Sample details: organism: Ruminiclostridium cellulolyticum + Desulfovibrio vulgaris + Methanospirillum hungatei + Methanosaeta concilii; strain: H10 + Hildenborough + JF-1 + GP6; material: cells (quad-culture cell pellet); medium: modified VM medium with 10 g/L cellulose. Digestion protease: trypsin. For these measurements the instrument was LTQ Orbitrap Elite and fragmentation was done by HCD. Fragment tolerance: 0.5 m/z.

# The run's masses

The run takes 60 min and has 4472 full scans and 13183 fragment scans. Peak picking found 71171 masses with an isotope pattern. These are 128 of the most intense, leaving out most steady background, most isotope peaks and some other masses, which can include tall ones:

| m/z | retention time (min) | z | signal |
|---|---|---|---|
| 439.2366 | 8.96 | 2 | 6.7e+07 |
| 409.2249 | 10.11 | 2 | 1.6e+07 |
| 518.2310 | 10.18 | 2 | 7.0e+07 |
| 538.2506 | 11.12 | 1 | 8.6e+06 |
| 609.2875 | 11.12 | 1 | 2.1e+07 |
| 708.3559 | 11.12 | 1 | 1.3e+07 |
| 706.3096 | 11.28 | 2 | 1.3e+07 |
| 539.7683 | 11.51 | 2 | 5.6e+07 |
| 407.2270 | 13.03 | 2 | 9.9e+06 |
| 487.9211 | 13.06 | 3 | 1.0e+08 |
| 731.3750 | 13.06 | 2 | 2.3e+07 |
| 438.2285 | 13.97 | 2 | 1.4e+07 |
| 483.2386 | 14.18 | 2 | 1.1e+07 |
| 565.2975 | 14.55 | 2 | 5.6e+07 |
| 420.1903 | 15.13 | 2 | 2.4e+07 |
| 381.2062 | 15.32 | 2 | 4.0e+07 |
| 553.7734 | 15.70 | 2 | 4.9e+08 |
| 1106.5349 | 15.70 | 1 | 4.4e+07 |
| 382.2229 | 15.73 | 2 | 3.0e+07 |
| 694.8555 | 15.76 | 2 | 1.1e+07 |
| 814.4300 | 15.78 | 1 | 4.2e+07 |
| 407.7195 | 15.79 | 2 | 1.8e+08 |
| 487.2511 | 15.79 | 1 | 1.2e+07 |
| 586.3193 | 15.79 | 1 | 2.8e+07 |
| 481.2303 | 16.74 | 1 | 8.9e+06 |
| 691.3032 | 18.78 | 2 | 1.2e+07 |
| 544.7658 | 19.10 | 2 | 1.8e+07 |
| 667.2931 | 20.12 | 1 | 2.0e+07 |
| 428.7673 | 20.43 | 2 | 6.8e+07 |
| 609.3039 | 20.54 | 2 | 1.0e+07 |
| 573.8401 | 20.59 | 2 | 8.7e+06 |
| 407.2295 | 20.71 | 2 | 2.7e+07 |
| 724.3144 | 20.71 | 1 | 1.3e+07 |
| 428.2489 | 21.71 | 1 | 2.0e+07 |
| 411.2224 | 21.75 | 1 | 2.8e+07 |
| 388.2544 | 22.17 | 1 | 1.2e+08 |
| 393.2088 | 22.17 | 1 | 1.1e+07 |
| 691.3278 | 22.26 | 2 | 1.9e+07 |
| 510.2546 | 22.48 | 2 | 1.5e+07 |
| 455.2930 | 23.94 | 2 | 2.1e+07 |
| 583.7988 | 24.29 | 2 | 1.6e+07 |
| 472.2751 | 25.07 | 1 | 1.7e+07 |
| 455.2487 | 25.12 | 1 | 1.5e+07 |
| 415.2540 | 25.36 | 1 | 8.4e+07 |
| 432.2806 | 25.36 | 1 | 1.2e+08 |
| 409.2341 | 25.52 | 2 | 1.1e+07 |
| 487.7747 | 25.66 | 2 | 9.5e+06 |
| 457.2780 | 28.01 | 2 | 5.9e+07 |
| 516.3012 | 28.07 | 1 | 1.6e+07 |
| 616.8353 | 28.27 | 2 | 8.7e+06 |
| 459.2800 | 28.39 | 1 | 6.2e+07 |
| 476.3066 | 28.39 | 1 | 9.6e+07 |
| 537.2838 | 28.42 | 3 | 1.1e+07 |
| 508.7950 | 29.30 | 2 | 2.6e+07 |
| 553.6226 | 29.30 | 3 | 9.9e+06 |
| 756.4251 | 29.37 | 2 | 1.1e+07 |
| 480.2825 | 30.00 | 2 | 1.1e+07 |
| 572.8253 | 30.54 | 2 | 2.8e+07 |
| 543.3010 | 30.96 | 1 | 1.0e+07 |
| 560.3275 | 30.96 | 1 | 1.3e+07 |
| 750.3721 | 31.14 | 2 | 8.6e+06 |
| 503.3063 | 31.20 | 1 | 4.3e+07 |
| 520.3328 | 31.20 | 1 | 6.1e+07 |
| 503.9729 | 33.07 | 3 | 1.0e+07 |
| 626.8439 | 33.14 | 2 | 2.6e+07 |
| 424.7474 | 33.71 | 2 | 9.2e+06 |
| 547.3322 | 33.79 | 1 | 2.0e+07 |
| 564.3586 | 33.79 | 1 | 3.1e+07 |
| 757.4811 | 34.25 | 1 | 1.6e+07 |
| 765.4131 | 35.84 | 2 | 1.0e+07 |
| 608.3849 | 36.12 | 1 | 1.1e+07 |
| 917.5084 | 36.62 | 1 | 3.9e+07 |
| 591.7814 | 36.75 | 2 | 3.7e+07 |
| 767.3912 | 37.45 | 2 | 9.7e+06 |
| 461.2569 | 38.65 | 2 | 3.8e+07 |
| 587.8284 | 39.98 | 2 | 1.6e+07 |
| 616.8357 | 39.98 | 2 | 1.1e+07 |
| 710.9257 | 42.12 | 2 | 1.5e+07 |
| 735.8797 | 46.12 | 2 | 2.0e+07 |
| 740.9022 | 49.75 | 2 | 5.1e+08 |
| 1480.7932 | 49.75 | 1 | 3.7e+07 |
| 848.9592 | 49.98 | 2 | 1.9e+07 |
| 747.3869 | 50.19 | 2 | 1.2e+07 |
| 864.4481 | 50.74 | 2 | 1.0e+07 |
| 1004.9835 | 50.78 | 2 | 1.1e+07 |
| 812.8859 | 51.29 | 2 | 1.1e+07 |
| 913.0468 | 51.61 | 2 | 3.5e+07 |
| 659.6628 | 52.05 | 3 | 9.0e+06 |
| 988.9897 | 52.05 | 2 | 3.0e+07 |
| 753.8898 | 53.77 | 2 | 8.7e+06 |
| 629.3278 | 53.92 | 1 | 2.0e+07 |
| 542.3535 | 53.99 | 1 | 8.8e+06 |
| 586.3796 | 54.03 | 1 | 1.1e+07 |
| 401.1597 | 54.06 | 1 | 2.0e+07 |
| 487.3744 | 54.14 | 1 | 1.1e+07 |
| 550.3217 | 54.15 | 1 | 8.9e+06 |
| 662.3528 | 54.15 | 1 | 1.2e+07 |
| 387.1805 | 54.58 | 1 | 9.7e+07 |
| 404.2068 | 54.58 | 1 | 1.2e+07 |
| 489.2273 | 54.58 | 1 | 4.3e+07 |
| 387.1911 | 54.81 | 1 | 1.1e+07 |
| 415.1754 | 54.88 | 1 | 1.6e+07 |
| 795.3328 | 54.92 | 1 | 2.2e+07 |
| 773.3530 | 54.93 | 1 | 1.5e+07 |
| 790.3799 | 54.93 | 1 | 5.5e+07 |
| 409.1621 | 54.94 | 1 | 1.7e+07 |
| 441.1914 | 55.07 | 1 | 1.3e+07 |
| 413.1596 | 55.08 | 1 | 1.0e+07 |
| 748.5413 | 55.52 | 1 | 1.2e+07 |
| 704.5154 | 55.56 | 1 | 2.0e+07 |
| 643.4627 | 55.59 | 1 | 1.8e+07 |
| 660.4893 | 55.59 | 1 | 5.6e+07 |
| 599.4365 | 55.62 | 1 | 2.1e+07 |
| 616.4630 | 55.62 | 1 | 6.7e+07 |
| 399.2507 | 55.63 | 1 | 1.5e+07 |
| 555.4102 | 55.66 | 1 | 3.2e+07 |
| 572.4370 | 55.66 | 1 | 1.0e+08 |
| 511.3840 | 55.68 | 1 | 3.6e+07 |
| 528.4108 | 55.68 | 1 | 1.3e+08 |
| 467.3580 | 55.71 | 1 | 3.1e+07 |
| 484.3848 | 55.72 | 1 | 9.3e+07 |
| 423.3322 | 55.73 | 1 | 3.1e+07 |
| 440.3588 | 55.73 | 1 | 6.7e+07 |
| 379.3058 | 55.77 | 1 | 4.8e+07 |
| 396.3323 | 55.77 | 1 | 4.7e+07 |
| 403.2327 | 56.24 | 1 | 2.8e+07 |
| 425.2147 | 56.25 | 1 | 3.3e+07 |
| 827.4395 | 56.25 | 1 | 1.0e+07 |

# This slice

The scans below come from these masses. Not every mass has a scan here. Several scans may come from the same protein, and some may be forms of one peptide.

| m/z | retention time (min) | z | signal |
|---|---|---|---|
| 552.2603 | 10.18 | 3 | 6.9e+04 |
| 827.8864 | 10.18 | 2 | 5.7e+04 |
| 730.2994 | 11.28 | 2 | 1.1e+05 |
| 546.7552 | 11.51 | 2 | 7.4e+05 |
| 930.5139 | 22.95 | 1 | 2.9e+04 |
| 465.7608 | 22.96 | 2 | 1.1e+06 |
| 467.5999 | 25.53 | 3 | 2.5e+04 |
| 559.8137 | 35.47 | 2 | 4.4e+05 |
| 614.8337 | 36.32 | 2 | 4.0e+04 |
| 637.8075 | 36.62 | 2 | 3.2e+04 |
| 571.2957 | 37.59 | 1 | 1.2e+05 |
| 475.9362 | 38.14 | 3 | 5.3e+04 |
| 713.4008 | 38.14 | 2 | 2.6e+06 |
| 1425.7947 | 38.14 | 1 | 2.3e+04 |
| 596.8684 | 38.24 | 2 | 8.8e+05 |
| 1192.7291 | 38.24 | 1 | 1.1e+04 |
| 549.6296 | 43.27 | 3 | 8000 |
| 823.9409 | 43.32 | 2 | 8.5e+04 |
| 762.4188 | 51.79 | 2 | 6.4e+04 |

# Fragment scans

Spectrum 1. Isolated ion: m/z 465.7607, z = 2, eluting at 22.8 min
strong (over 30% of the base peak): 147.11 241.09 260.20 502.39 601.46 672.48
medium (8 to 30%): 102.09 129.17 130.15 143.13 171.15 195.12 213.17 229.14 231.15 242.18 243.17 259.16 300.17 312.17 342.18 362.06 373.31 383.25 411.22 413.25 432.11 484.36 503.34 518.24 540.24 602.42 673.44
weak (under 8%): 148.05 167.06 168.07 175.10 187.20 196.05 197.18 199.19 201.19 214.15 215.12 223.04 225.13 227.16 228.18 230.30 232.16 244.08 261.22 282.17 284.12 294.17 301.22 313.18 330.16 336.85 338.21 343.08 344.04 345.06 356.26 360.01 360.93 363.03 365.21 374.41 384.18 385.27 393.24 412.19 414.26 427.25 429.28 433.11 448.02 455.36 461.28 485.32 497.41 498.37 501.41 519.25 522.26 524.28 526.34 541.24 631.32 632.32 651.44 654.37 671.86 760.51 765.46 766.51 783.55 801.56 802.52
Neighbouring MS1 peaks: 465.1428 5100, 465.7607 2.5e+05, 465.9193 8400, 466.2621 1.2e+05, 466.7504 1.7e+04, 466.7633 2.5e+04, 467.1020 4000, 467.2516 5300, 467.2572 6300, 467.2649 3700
Fragment assignments: 147.11 y1 +K, 260.20 y2 +L, 373.31 y3 +I, 502.39 y4 +E, 601.46 y5 +V, 672.48 y6 +A, 801.56 y7 +E, 259.16 b2 +EE, 330.16 b3 +A, 429.28 b4 +V, 129.17 y1-H2O, 356.26 y3-NH3, 484.36 y4-H2O, 783.55 y7-H2O, 241.09 b2-H2O, 312.17 b3-H2O, 411.22 b4-H2O, 540.24 b5-H2O, 102.09 a1, 231.15 a2, 374.41 y3 isotope, 412.19 b4-H2O isotope, 503.34 y4 isotope, 541.24 b5-H2O isotope, 602.42 y5 isotope, 673.44 y6 isotope, 802.52 y7 isotope
Putative peptide: EEAVEILK (prob. 0.99)
Protein: ATPase AAA-2 domain protein (Ccel_0327, B8I5P7)

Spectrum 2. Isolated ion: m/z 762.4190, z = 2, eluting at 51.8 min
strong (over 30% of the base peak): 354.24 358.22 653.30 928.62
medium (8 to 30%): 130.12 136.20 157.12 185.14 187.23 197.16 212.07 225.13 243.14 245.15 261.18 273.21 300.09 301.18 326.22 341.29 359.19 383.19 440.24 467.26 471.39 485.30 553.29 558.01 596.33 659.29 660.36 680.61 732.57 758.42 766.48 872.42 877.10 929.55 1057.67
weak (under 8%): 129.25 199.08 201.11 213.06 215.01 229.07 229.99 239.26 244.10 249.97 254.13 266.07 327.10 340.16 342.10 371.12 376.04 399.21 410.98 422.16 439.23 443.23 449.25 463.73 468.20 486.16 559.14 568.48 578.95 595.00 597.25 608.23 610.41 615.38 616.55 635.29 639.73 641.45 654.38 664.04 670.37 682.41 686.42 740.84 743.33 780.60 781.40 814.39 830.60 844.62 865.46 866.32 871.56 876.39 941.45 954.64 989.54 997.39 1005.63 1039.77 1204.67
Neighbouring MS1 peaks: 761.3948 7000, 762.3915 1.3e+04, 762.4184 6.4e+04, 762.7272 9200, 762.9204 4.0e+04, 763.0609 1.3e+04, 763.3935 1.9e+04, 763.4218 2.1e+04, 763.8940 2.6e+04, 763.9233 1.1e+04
Fragment assignments: 261.18 y2 +NK, 358.22 y3 +P, 471.39 y4 +I, 659.29 y6 +TS, 758.42 y7 +V, 871.56 y8 +L, 928.62 y9 +G, 1057.67 y10 +E, 225.13 b2 +(-17.03)-QL, 354.24 b3 +E, 467.26 b4 +L, 596.33 b5 +E, 653.30 b6 +G, 766.48 b7 +L, 865.46 b8 +V, 130.12 y1-NH3, 243.14 y2-H2O, 341.29 y3-NH3, 449.25 b4-H2O, 635.29 b6-H2O, 197.16 a2, 326.22 a3, 439.23 a4, 359.19 y3 isotope, 468.20 b4 isotope, 597.25 b5 isotope, 654.38 b6 isotope, 660.36 y6 isotope, 929.55 y9 isotope
Putative peptide: (-17.03)-QLELEGLVTSIPNK (prob. 0.99)
Protein: Transcriptional regulator, GntR family (Ccel_2175, B8I484)

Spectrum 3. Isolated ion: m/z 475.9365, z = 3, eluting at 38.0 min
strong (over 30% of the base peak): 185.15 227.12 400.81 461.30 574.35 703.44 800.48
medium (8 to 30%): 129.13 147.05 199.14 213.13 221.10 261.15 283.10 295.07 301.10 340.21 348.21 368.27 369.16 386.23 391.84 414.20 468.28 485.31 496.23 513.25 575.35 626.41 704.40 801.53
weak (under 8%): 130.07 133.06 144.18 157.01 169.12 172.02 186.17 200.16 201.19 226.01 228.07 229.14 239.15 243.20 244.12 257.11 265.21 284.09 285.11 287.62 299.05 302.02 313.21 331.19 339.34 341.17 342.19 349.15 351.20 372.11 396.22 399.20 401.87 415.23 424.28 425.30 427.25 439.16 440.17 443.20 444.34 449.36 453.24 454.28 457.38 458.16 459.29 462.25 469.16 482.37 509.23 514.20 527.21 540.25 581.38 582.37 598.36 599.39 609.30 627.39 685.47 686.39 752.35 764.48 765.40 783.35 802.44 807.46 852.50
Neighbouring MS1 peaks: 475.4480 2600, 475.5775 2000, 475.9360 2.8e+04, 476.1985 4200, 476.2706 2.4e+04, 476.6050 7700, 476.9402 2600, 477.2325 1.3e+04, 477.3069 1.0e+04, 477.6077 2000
Fragment assignments: 147.05 y1 +K, 261.15 y2 +N, 348.21 y3 +S, 461.30 y4 +L, 574.35 y5 +I, 703.44 y6 +E, 800.48 y7 +P, 400.81 y7++, 213.13 b2 +IV, 342.19 b3 +E, 399.20 b4 +G, 513.25 b5 +N, 626.41 b6 +I, 852.50 b8 +PE, 129.13 y1-H2O, 391.84 y7-H2O++, 496.23 b5-NH3, 185.15 a2, 485.31 a5, 462.25 y4 isotope, 514.20 b5 isotope, 575.35 y5 isotope, 627.39 b6 isotope, 704.40 y6 isotope, 801.53 y7 isotope
Putative peptide: IVEGNIPEILSNK (prob. 0.99)
Protein: ATPase AAA-2 domain protein (Ccel_0327, B8I5P7)

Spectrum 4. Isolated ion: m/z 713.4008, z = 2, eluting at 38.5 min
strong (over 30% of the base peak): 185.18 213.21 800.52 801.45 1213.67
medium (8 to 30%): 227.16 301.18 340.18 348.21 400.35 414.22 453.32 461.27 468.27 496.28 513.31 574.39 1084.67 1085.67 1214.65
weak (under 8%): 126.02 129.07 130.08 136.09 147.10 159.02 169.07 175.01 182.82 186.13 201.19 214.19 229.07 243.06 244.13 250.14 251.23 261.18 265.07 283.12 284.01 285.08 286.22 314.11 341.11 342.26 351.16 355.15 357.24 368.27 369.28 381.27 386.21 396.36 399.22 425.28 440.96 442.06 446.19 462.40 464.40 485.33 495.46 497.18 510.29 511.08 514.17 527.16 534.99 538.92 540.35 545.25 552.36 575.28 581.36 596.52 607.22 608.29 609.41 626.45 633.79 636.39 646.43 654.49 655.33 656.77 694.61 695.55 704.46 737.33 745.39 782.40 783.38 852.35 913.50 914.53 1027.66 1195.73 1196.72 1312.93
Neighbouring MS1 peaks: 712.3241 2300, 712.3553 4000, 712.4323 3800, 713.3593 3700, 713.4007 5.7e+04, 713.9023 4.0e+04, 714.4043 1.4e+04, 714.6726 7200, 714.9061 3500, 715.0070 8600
The same neutral mass as scan 3, at another charge and at about the same time. Recurring here: that scan's b5, b6, y1, y2, y3, y4, y5 and y7.
Fragment assignments: 147.10 y1 +K, 261.18 y2 +N, 348.21 y3 +S, 461.27 y4 +L, 574.39 y5 +I, 800.52 y7 +PE, 913.50 y8 +I, 1027.66 y9 +N, 1084.67 y10 +G, 1213.67 y11 +E, 213.21 b2 +IV, 342.26 b3 +E, 399.22 b4 +G, 513.31 b5 +N, 626.45 b6 +I, 244.13 y2-NH3, 782.40 y7-H2O, 1195.73 y11-H2O, 1196.72 y11-NH3, 381.27 b4-H2O, 496.28 b5-NH3, 608.29 b6-H2O, 609.41 b6-NH3, 185.18 a2, 485.33 a5, 462.40 y4 isotope, 514.17 b5 isotope, 575.28 y5 isotope, 801.45 y7 isotope, 914.53 y8 isotope, 1085.67 y10 isotope, 1214.65 y11 isotope
Putative peptide: IVEGNIPEILSNK (prob. 0.99)
Protein: ATPase AAA-2 domain protein (Ccel_0327, B8I5P7)

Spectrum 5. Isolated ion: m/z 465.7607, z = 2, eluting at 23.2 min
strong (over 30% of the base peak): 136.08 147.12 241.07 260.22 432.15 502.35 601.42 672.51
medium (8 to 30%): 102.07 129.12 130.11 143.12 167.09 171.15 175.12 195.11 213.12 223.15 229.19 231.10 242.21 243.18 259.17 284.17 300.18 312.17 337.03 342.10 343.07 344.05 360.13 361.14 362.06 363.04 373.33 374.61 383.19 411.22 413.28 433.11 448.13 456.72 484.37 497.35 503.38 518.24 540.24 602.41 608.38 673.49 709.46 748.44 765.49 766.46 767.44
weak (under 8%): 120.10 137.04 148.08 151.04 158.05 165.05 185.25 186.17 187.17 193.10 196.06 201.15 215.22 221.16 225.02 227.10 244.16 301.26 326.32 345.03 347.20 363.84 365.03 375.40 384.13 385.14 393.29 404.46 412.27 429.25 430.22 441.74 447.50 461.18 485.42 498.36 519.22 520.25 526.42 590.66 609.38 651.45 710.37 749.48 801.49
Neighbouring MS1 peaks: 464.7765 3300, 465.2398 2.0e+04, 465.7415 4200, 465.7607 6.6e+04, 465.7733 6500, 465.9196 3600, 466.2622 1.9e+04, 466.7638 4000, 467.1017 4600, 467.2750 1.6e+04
Same precursor as scan 1 and at about the same time. Shared peaks include that scan's b4, y1, y2, y3, y4, y5, y6 and y7.
Fragment assignments: 147.12 y1 +K, 260.22 y2 +L, 373.33 y3 +I, 502.35 y4 +E, 601.42 y5 +V, 672.51 y6 +A, 801.49 y7 +E, 259.17 b2 +EE, 429.25 b4 +AV, 129.12 y1-H2O, 484.37 y4-H2O, 241.07 b2-H2O, 312.17 b3-H2O, 411.22 b4-H2O, 540.24 b5-H2O, 766.46 b7-H2O, 102.07 a1, 231.10 a2, 456.72 precursor-H2O++, 412.27 b4-H2O isotope, 503.38 y4 isotope, 602.41 y5 isotope, 673.49 y6 isotope, 767.44 b7-H2O isotope
Putative peptide: EEAVEILK (prob. 0.99)
Protein: ATPase AAA-2 domain protein (Ccel_0327, B8I5P7)

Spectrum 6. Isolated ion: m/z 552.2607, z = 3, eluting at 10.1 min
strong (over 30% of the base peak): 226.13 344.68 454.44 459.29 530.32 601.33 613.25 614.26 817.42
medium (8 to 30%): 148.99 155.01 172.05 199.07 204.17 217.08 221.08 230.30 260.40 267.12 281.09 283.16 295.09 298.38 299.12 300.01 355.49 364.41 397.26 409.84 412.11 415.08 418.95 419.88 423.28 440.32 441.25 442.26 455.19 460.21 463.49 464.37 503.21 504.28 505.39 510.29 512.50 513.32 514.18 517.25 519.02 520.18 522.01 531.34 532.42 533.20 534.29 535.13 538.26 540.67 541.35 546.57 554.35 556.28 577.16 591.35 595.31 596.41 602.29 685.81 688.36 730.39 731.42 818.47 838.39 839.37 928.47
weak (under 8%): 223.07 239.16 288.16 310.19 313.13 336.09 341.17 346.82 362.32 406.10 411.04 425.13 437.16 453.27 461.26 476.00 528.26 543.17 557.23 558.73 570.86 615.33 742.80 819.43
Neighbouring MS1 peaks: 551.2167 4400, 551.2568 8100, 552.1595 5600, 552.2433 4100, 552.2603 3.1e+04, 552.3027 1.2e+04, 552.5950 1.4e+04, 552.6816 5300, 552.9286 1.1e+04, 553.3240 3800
Fragment assignments: 204.17 y2 +GK, 362.32 y4 +GT, 459.29 y5 +P, 530.32 y6 +A, 601.33 y7 +A, 730.39 y8 +E, 817.42 y9 +S, 522.01 y11++ +PQ, 267.12 b2 +HE, 556.28 b5 +STT, 613.25 b6 +G, 838.39 b8 +PQ, 419.88 b8++, 463.49 b9++ +S, 288.16 y3-NH3, 441.25 y5-H2O, 336.09 b3-H2O, 437.16 b4-H2O, 538.26 b5-H2O, 454.44 b9-H2O++, 239.16 a2, 546.57 precursor-H2O+++, 460.21 y5 isotope, 531.34 y6 isotope, 557.23 b5 isotope, 602.29 y7 isotope, 614.26 b6 isotope, 731.42 y8 isotope, 818.47 y9 isotope, 839.37 b8 isotope
Putative peptide: HESTTGPQSEAAPGTGK (prob. 0.99)
Protein: Iron-sulfur cluster carrier protein (DVU_2109, Q72A88, Nitratidesulfovibrio vulgaris)

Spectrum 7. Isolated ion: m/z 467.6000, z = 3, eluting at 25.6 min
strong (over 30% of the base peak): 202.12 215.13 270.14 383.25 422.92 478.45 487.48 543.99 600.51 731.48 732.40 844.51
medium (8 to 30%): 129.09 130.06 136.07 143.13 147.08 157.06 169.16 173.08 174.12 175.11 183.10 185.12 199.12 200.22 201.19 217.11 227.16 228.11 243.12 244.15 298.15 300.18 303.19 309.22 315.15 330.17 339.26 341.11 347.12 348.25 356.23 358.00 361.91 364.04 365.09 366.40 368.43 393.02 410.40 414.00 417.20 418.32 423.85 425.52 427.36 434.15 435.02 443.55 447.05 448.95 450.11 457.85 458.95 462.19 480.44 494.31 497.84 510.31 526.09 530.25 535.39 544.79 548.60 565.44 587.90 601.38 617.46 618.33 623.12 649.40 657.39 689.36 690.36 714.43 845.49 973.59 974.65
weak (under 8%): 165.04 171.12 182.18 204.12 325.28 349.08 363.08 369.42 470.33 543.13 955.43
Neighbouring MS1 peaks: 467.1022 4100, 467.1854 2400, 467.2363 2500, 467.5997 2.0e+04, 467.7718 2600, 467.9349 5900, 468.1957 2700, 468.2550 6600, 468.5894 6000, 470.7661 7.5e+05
Fragment assignments: 175.11 y1 +R, 303.19 y2 +K, 417.20 y3 +N, 617.46 y5 +SL, 731.48 y6 +N, 366.40 y6++, 844.51 y7 +I, 422.92 y7++, 973.59 y8 +E, 487.48 y8++, 325.28 y8+++, 543.99 y9++ +I, 600.51 y10++ +I, 657.39 y11++ +N, 202.12 b2 +SN, 315.15 b3 +I, 393.02 b7++, 478.45 y8-H2O++, 185.12 b2-NH3, 298.15 b3-NH3, 174.12 a2, 618.33 y5 isotope, 732.40 y6 isotope, 845.49 y7 isotope, 974.65 y8 isotope
Putative peptide: SNIIEINSLNKR (prob. 0.99)
Protein: ABC transporter related (Ccel_1918, B8I3C3)

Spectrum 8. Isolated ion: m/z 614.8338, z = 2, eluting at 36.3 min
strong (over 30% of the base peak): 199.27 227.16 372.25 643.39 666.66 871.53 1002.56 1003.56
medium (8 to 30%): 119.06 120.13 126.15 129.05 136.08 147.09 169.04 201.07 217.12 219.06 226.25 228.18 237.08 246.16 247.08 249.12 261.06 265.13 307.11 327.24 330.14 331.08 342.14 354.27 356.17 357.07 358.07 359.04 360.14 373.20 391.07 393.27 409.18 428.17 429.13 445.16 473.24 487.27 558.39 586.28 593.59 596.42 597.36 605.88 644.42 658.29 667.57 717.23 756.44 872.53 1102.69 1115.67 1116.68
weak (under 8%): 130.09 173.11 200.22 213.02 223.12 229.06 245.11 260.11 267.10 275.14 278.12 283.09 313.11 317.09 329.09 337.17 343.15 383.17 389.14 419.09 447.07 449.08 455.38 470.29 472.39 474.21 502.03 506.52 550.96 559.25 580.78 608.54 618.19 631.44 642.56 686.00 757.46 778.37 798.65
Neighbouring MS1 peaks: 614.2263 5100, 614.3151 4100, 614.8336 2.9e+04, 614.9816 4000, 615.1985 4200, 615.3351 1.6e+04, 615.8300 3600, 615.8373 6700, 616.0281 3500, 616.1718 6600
Fragment assignments: 147.09 y1 +K, 275.14 y2 +Q, 372.25 y3 +P, 487.27 y4 +D, 643.39 y6 +GV, 756.44 y7 +L, 871.53 y8 +D, 1002.56 y9 +M, 1115.67 y10 +L, 227.16 b2 +IL, 473.24 b4 +MD, 354.27 y3-H2O, 470.29 y4-NH3, 455.38 b4-H2O, 199.27 a2, 558.39 y10++ or a5, 586.28 y5 or b5, 605.88 precursor-H2O++, 373.20 y3 isotope, 644.42 y6 isotope, 757.46 y7 isotope, 872.53 y8 isotope, 1003.56 y9 isotope, 1116.68 y10 isotope
Putative peptide: ILMDLGVDPQK (prob. 0.99)
Protein: ATPase AAA-2 domain protein (Ccel_0327, B8I5P7)

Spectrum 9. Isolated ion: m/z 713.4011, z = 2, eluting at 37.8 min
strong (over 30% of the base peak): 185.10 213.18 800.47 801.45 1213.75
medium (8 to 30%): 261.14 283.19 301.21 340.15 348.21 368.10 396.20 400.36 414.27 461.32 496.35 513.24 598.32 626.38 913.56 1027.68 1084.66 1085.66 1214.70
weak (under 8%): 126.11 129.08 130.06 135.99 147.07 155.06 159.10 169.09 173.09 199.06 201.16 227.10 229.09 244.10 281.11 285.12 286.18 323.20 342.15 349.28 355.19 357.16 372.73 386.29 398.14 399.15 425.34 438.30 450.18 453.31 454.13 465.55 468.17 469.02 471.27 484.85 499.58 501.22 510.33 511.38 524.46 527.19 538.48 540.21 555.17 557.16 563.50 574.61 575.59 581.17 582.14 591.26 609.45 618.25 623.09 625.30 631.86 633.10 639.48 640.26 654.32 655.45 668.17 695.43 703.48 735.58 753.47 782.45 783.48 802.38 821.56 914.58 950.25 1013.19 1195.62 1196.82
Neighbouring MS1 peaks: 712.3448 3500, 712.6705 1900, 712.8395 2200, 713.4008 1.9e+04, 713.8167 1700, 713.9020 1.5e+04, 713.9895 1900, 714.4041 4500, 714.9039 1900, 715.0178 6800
The same neutral mass as scan 3, in a different charge state and at about the same time. Shared peaks include that scan's b5, b6, y1, y2, y3, y4, y6 and y7.
Fragment assignments: 147.07 y1 +K, 261.14 y2 +N, 348.21 y3 +S, 461.32 y4 +L, 703.48 y6 +EI, 800.47 y7 +P, 913.56 y8 +I, 1027.68 y9 +N, 1084.66 y10 +G, 1213.75 y11 +E, 213.18 b2 +IV, 342.15 b3 +E, 513.24 b5 +GN, 626.38 b6 +I, 129.08 y1-H2O, 782.45 y7-H2O, 1195.62 y11-H2O, 496.35 b5-NH3, 609.45 b6-NH3, 185.10 a2, 695.43 a7, 598.32 y11-H2O++ or a6, 801.45 y7 isotope, 914.58 y8 isotope, 1085.66 y10 isotope, 1196.82 y11-H2O isotope, 1214.70 y11 isotope
Putative peptide: IVEGNIPEILSNK (prob. 0.99)
Protein: ATPase AAA-2 domain protein (Ccel_0327, B8I5P7)

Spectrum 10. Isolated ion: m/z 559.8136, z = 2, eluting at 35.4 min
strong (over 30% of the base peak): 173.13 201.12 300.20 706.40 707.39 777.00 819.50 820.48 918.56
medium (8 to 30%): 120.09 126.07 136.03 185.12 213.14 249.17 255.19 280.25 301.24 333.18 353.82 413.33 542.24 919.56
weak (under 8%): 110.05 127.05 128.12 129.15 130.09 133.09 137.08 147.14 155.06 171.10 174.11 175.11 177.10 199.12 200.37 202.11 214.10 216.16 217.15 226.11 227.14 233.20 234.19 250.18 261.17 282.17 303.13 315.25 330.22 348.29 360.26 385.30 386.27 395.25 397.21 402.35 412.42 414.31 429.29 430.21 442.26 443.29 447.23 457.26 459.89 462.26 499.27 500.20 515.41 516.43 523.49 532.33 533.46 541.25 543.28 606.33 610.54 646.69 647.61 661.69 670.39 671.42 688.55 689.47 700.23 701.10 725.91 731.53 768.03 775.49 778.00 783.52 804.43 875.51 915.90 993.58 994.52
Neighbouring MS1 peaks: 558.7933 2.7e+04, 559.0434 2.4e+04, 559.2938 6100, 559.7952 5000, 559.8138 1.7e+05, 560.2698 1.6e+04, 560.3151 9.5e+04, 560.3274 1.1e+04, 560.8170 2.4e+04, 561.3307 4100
Fragment assignments: 175.11 y1 +R, 333.18 y3 +GT, 462.26 y4 +E, 280.25 y5++ +P, 706.40 y6 +F, 353.82 y6++, 819.50 y7 +L, 918.56 y8 +V, 201.12 b2 +SI, 300.20 b3 +V, 413.33 b4 +L, 315.25 y3-H2O, 282.17 b3-H2O, 395.25 b4-H2O, 173.13 a2, 385.30 a4, 542.24 y5-NH3 or b5-H2O, 120.09 immonium F, 414.31 b4 isotope, 707.39 y6 isotope, 820.48 y7 isotope, 919.56 y8 isotope
Putative peptide: SIVLFPEGTR (prob. 0.99)
Protein: Phospholipid/glycerol acyltransferase (Ccel_1316, B8I172)

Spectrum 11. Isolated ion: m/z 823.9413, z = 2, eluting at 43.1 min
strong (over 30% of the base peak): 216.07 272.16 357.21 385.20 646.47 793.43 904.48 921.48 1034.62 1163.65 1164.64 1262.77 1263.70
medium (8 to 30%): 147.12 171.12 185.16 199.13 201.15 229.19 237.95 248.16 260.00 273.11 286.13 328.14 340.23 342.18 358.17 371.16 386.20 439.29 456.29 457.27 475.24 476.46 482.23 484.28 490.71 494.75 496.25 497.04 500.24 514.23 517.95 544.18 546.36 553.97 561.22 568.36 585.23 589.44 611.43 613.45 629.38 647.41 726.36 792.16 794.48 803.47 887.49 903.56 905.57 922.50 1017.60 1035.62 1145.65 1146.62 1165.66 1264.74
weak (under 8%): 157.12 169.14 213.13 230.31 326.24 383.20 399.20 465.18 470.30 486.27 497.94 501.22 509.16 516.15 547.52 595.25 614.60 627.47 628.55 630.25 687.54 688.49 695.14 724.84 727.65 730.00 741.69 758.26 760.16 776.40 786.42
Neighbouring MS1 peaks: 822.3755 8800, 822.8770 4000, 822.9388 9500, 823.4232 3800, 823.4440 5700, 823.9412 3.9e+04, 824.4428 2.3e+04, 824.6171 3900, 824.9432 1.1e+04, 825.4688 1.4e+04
Fragment assignments: 147.12 y1 +K, 248.16 y2 +T, 475.24 y4 +NI, 589.44 y5 +N, 646.47 y6 +G, 793.43 y7 +F, 921.48 y8 +Q, 1034.62 y9 +I, 517.95 y9++, 1163.65 y10 +E, 1262.77 y11 +V, 157.12 b2 +VG, 272.16 b3 +D, 385.20 b4 +I, 484.28 b5 +V, 613.45 b6 +E, 726.36 b7 +I, 629.38 y6-NH3, 776.40 y7-NH3, 904.48 y8-NH3, 1017.60 y9-NH3, 1145.65 y10-H2O, 1146.62 y10-NH3, 595.25 b6-H2O, 357.21 a4, 456.29 a5, 386.20 b4 isotope, 614.60 b6 isotope, 647.41 y6 isotope, 905.57 y8-NH3 isotope, 922.50 y8 isotope, 1035.62 y9 isotope, 1164.64 y10 isotope, 1263.70 y11 isotope
Putative peptide: VGDIVEIQFGNNITK (prob. 0.99)
Protein: RQC P-site tRNA stabilizing factor (rqcP, B8I050)

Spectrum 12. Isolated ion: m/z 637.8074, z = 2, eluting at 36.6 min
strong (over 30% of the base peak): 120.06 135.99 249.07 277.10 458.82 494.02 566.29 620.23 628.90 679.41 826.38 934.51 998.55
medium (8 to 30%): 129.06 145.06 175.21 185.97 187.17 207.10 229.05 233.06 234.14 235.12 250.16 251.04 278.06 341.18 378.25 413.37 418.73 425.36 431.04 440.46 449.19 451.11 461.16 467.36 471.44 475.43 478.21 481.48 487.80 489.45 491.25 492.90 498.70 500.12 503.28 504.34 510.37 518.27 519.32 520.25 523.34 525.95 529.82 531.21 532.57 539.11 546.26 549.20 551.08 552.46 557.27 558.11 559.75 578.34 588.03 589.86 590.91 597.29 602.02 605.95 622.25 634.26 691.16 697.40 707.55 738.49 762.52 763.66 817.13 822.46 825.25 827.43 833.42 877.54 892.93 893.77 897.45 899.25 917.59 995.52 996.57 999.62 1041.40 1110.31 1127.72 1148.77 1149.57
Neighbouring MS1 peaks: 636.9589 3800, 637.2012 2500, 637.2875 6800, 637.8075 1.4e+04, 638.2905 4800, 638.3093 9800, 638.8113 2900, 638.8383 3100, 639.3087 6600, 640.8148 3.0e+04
Fragment assignments: 175.21 y1 +R, 566.29 y4 +DYL, 679.41 y5 +L, 826.38 y6 +M(+15.99), 897.45 y7 +A, 998.55 y8 +T, 277.10 b2 +FE, 378.25 b3 +T, 449.19 b4 +A, 249.07 a2, 628.90 precursor-H2O++, 135.99 immonium Y, 827.43 y6 isotope, 999.62 y8 isotope
Putative peptide: FETAM(+15.99)LDYLR (prob. 0.99)
Protein: ATP synthase subunit alpha (atpA, Q72E02, Nitratidesulfovibrio vulgaris)

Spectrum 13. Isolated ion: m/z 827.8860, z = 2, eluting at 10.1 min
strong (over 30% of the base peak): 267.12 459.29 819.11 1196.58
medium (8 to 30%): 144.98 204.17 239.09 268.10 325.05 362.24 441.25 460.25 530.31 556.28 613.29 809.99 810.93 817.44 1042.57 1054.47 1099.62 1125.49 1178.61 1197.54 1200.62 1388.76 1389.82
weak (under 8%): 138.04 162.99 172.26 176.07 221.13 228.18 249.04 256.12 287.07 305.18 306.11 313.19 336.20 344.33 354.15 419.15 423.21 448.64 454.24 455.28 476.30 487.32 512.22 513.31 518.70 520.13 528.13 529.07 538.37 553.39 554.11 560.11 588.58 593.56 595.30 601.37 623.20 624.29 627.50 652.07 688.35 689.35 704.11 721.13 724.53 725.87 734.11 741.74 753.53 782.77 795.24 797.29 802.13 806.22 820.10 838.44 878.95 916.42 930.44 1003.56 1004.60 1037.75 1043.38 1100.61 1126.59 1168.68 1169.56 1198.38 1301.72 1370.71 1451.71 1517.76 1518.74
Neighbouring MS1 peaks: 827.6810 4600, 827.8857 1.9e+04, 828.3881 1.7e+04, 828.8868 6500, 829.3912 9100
Same neutral mass as scan 6, in a different charge state and at about the same time. Recurring here: that scan's b6, b8, y2, y4, y5, y6, y7 and y9.
Fragment assignments: 204.17 y2 +GK, 305.18 y3 +T, 362.24 y4 +G, 459.29 y5 +P, 530.31 y6 +A, 601.37 y7 +A, 817.44 y9 +SE, 1042.57 y11 +PQ, 1099.62 y12 +G, 1200.62 y13 +T, 1301.72 y14 +T, 1388.76 y15 +S, 1517.76 y16 +E, 267.12 b2 +HE, 354.15 b3 +S, 455.28 b4 +T, 556.28 b5 +T, 613.29 b6 +G, 838.44 b8 +PQ, 1054.47 b10 +SE, 1125.49 b11 +A, 1196.58 b12 +A, 1451.71 b15 +PGT, 441.25 y5-H2O, 1370.71 y15-H2O, 249.04 b2-H2O, 336.20 b3-H2O, 538.37 b5-H2O, 595.30 b6-H2O, 1178.61 b12-H2O, 239.09 a2, 819.11 precursor-H2O++, 460.25 y5 isotope, 1043.38 y11 isotope, 1100.61 y12 isotope, 1126.59 b11 isotope, 1197.54 b12 isotope, 1389.82 y15 isotope, 1518.74 y16 isotope
Putative peptide: HESTTGPQSEAAPGTGK (prob. 0.99)
Protein: Iron-sulfur cluster carrier protein (DVU_2109, Q72A88, Nitratidesulfovibrio vulgaris)

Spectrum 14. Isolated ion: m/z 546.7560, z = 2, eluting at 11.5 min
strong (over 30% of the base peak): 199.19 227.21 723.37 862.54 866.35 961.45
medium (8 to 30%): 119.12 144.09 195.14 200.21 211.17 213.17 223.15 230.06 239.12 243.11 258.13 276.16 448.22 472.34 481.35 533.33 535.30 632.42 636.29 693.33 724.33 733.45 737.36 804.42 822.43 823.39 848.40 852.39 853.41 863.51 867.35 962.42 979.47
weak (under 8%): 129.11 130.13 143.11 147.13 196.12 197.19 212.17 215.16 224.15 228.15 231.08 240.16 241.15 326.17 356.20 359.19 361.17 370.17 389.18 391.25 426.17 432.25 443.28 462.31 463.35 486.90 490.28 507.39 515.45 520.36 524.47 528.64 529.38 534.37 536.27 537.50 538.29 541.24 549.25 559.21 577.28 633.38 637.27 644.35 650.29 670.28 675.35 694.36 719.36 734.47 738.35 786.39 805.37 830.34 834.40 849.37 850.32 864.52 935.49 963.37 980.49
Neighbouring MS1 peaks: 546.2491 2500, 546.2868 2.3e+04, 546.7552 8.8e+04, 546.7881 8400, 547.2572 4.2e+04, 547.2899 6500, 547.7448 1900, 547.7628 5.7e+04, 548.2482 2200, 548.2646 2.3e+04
Fragment assignments: no assignments
Putative peptide: unknown

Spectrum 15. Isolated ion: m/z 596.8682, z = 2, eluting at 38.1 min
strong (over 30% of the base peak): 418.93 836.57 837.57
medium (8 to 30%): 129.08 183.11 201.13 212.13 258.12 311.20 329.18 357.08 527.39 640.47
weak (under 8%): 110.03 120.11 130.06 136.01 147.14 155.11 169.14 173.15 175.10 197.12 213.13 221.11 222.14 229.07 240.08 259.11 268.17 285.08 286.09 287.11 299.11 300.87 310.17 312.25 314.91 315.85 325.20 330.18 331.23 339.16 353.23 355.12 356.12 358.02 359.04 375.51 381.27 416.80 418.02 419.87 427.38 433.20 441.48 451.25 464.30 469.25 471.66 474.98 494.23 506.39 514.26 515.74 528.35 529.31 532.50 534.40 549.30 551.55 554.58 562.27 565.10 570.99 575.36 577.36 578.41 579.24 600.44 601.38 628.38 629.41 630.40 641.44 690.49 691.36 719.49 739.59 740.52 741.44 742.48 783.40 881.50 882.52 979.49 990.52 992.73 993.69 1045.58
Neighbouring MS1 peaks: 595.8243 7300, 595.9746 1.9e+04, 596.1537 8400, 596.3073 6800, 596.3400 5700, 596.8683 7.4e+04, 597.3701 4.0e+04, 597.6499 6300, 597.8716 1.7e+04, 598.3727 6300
Fragment assignments: 331.23 y3 +AIK, 527.39 y5 +PV, 640.47 y6 +I, 739.59 y7 +V, 836.57 y8 +P, 418.93 y8++, 992.73 y10 +GV, 201.13 b2 +EA, 258.12 b3 +G, 357.08 b4 +V, 129.08 y1-H2O, 183.11 b2-H2O, 240.08 b3-H2O, 339.16 b4-H2O, 173.15 a2, 329.18 a4, 358.02 b4 isotope, 528.35 y5 isotope, 641.44 y6 isotope, 740.52 y7 isotope, 837.57 y8 isotope, 993.69 y10 isotope
Putative peptide: EAGVPVIPVAIK (prob. 0.99)
Protein: Phospholipid/glycerol acyltransferase (Ccel_1316, B8I172)

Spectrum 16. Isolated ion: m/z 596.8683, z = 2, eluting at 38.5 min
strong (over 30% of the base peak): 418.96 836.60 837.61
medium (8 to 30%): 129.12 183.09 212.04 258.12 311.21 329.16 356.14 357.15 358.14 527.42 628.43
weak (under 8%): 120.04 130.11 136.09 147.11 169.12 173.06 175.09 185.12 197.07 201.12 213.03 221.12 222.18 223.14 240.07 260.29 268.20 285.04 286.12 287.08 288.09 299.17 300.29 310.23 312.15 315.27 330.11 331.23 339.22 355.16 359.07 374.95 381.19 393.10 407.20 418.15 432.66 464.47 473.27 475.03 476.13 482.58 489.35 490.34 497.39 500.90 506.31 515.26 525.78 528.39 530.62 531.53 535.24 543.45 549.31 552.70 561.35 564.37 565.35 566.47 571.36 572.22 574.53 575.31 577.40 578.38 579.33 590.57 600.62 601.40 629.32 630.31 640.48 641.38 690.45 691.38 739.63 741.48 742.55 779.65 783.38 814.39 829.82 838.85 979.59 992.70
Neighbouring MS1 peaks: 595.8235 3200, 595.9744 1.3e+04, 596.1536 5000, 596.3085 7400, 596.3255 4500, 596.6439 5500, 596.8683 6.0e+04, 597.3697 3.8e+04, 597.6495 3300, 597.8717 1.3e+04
Same precursor as scan 15 and at about the same time. The peaks in common include that scan's b4, y3, y5, y6, y7, y8, y8++ and y10.
Fragment assignments: 147.11 y1 +K, 331.23 y3 +AI, 527.42 y5 +PV, 640.48 y6 +I, 739.63 y7 +V, 836.60 y8 +P, 418.96 y8++, 992.70 y10 +GV, 201.12 b2 +EA, 258.12 b3 +G, 357.15 b4 +V, 129.12 y1-H2O, 183.09 b2-H2O, 240.07 b3-H2O, 339.22 b4-H2O, 535.24 b6-H2O, 173.06 a2, 329.16 a4, 528.39 y5 isotope, 641.38 y6 isotope, 837.61 y8 isotope
Putative peptide: EAGVPVIPVAIK (prob. 0.99)
Protein: Phospholipid/glycerol acyltransferase (Ccel_1316, B8I172)

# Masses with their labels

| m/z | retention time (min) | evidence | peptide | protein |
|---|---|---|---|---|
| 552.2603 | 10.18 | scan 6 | HESTTGPQSEAAPGTGK | Iron-sulfur cluster carrier protein (Q72A88) |
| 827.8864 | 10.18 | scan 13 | HESTTGPQSEAAPGTGK | Iron-sulfur cluster carrier protein (Q72A88) |
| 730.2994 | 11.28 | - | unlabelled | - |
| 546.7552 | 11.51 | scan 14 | unlabelled | - |
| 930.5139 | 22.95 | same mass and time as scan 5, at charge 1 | EEAVEILK | ATPase AAA-2 domain protein (B8I5P7) |
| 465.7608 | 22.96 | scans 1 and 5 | EEAVEILK | ATPase AAA-2 domain protein (B8I5P7) |
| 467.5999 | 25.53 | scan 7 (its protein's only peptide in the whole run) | SNIIEINSLNKR | ABC transporter related (B8I3C3) (rests on one peptide) |
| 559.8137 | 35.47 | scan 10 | SIVLFPEGTR | Phospholipid/glycerol acyltransferase (B8I172) |
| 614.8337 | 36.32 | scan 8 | ILMDLGVDPQK | ATPase AAA-2 domain protein (B8I5P7) |
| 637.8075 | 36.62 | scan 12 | FETAM(+15.99)LDYLR | atpA |
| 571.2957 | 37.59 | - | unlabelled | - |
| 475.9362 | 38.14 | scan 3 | IVEGNIPEILSNK | ATPase AAA-2 domain protein (B8I5P7) |
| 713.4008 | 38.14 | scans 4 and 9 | IVEGNIPEILSNK | ATPase AAA-2 domain protein (B8I5P7) |
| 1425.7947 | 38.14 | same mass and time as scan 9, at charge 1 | IVEGNIPEILSNK | ATPase AAA-2 domain protein (B8I5P7) |
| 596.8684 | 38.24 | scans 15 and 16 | EAGVPVIPVAIK | Phospholipid/glycerol acyltransferase (B8I172) |
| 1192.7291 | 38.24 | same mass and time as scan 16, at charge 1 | EAGVPVIPVAIK | Phospholipid/glycerol acyltransferase (B8I172) |
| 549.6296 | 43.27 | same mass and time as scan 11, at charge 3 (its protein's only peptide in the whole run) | VGDIVEIQFGNNITK | rqcP (rests on one peptide) |
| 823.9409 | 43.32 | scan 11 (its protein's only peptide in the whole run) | VGDIVEIQFGNNITK | rqcP (rests on one peptide) |
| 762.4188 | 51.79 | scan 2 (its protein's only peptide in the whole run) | (-17.03)-QLELEGLVTSIPNK | Transcriptional regulator, GntR family (B8I484) (rests on one peptide) |

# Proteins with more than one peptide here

- Scans 1, 3, 4, 5, 8 and 9: 3 peptides of ATPase AAA-2 domain protein (Ccel_0327, B8I5P7). These scans cover residues 123-133, 227-239 and 347-354 of its 810 residues.
- Scans 10, 15 and 16: 2 peptides of Phospholipid/glycerol acyltransferase (Ccel_1316, B8I172). These scans cover residues 167-176 and 195-206 of its 265 residues.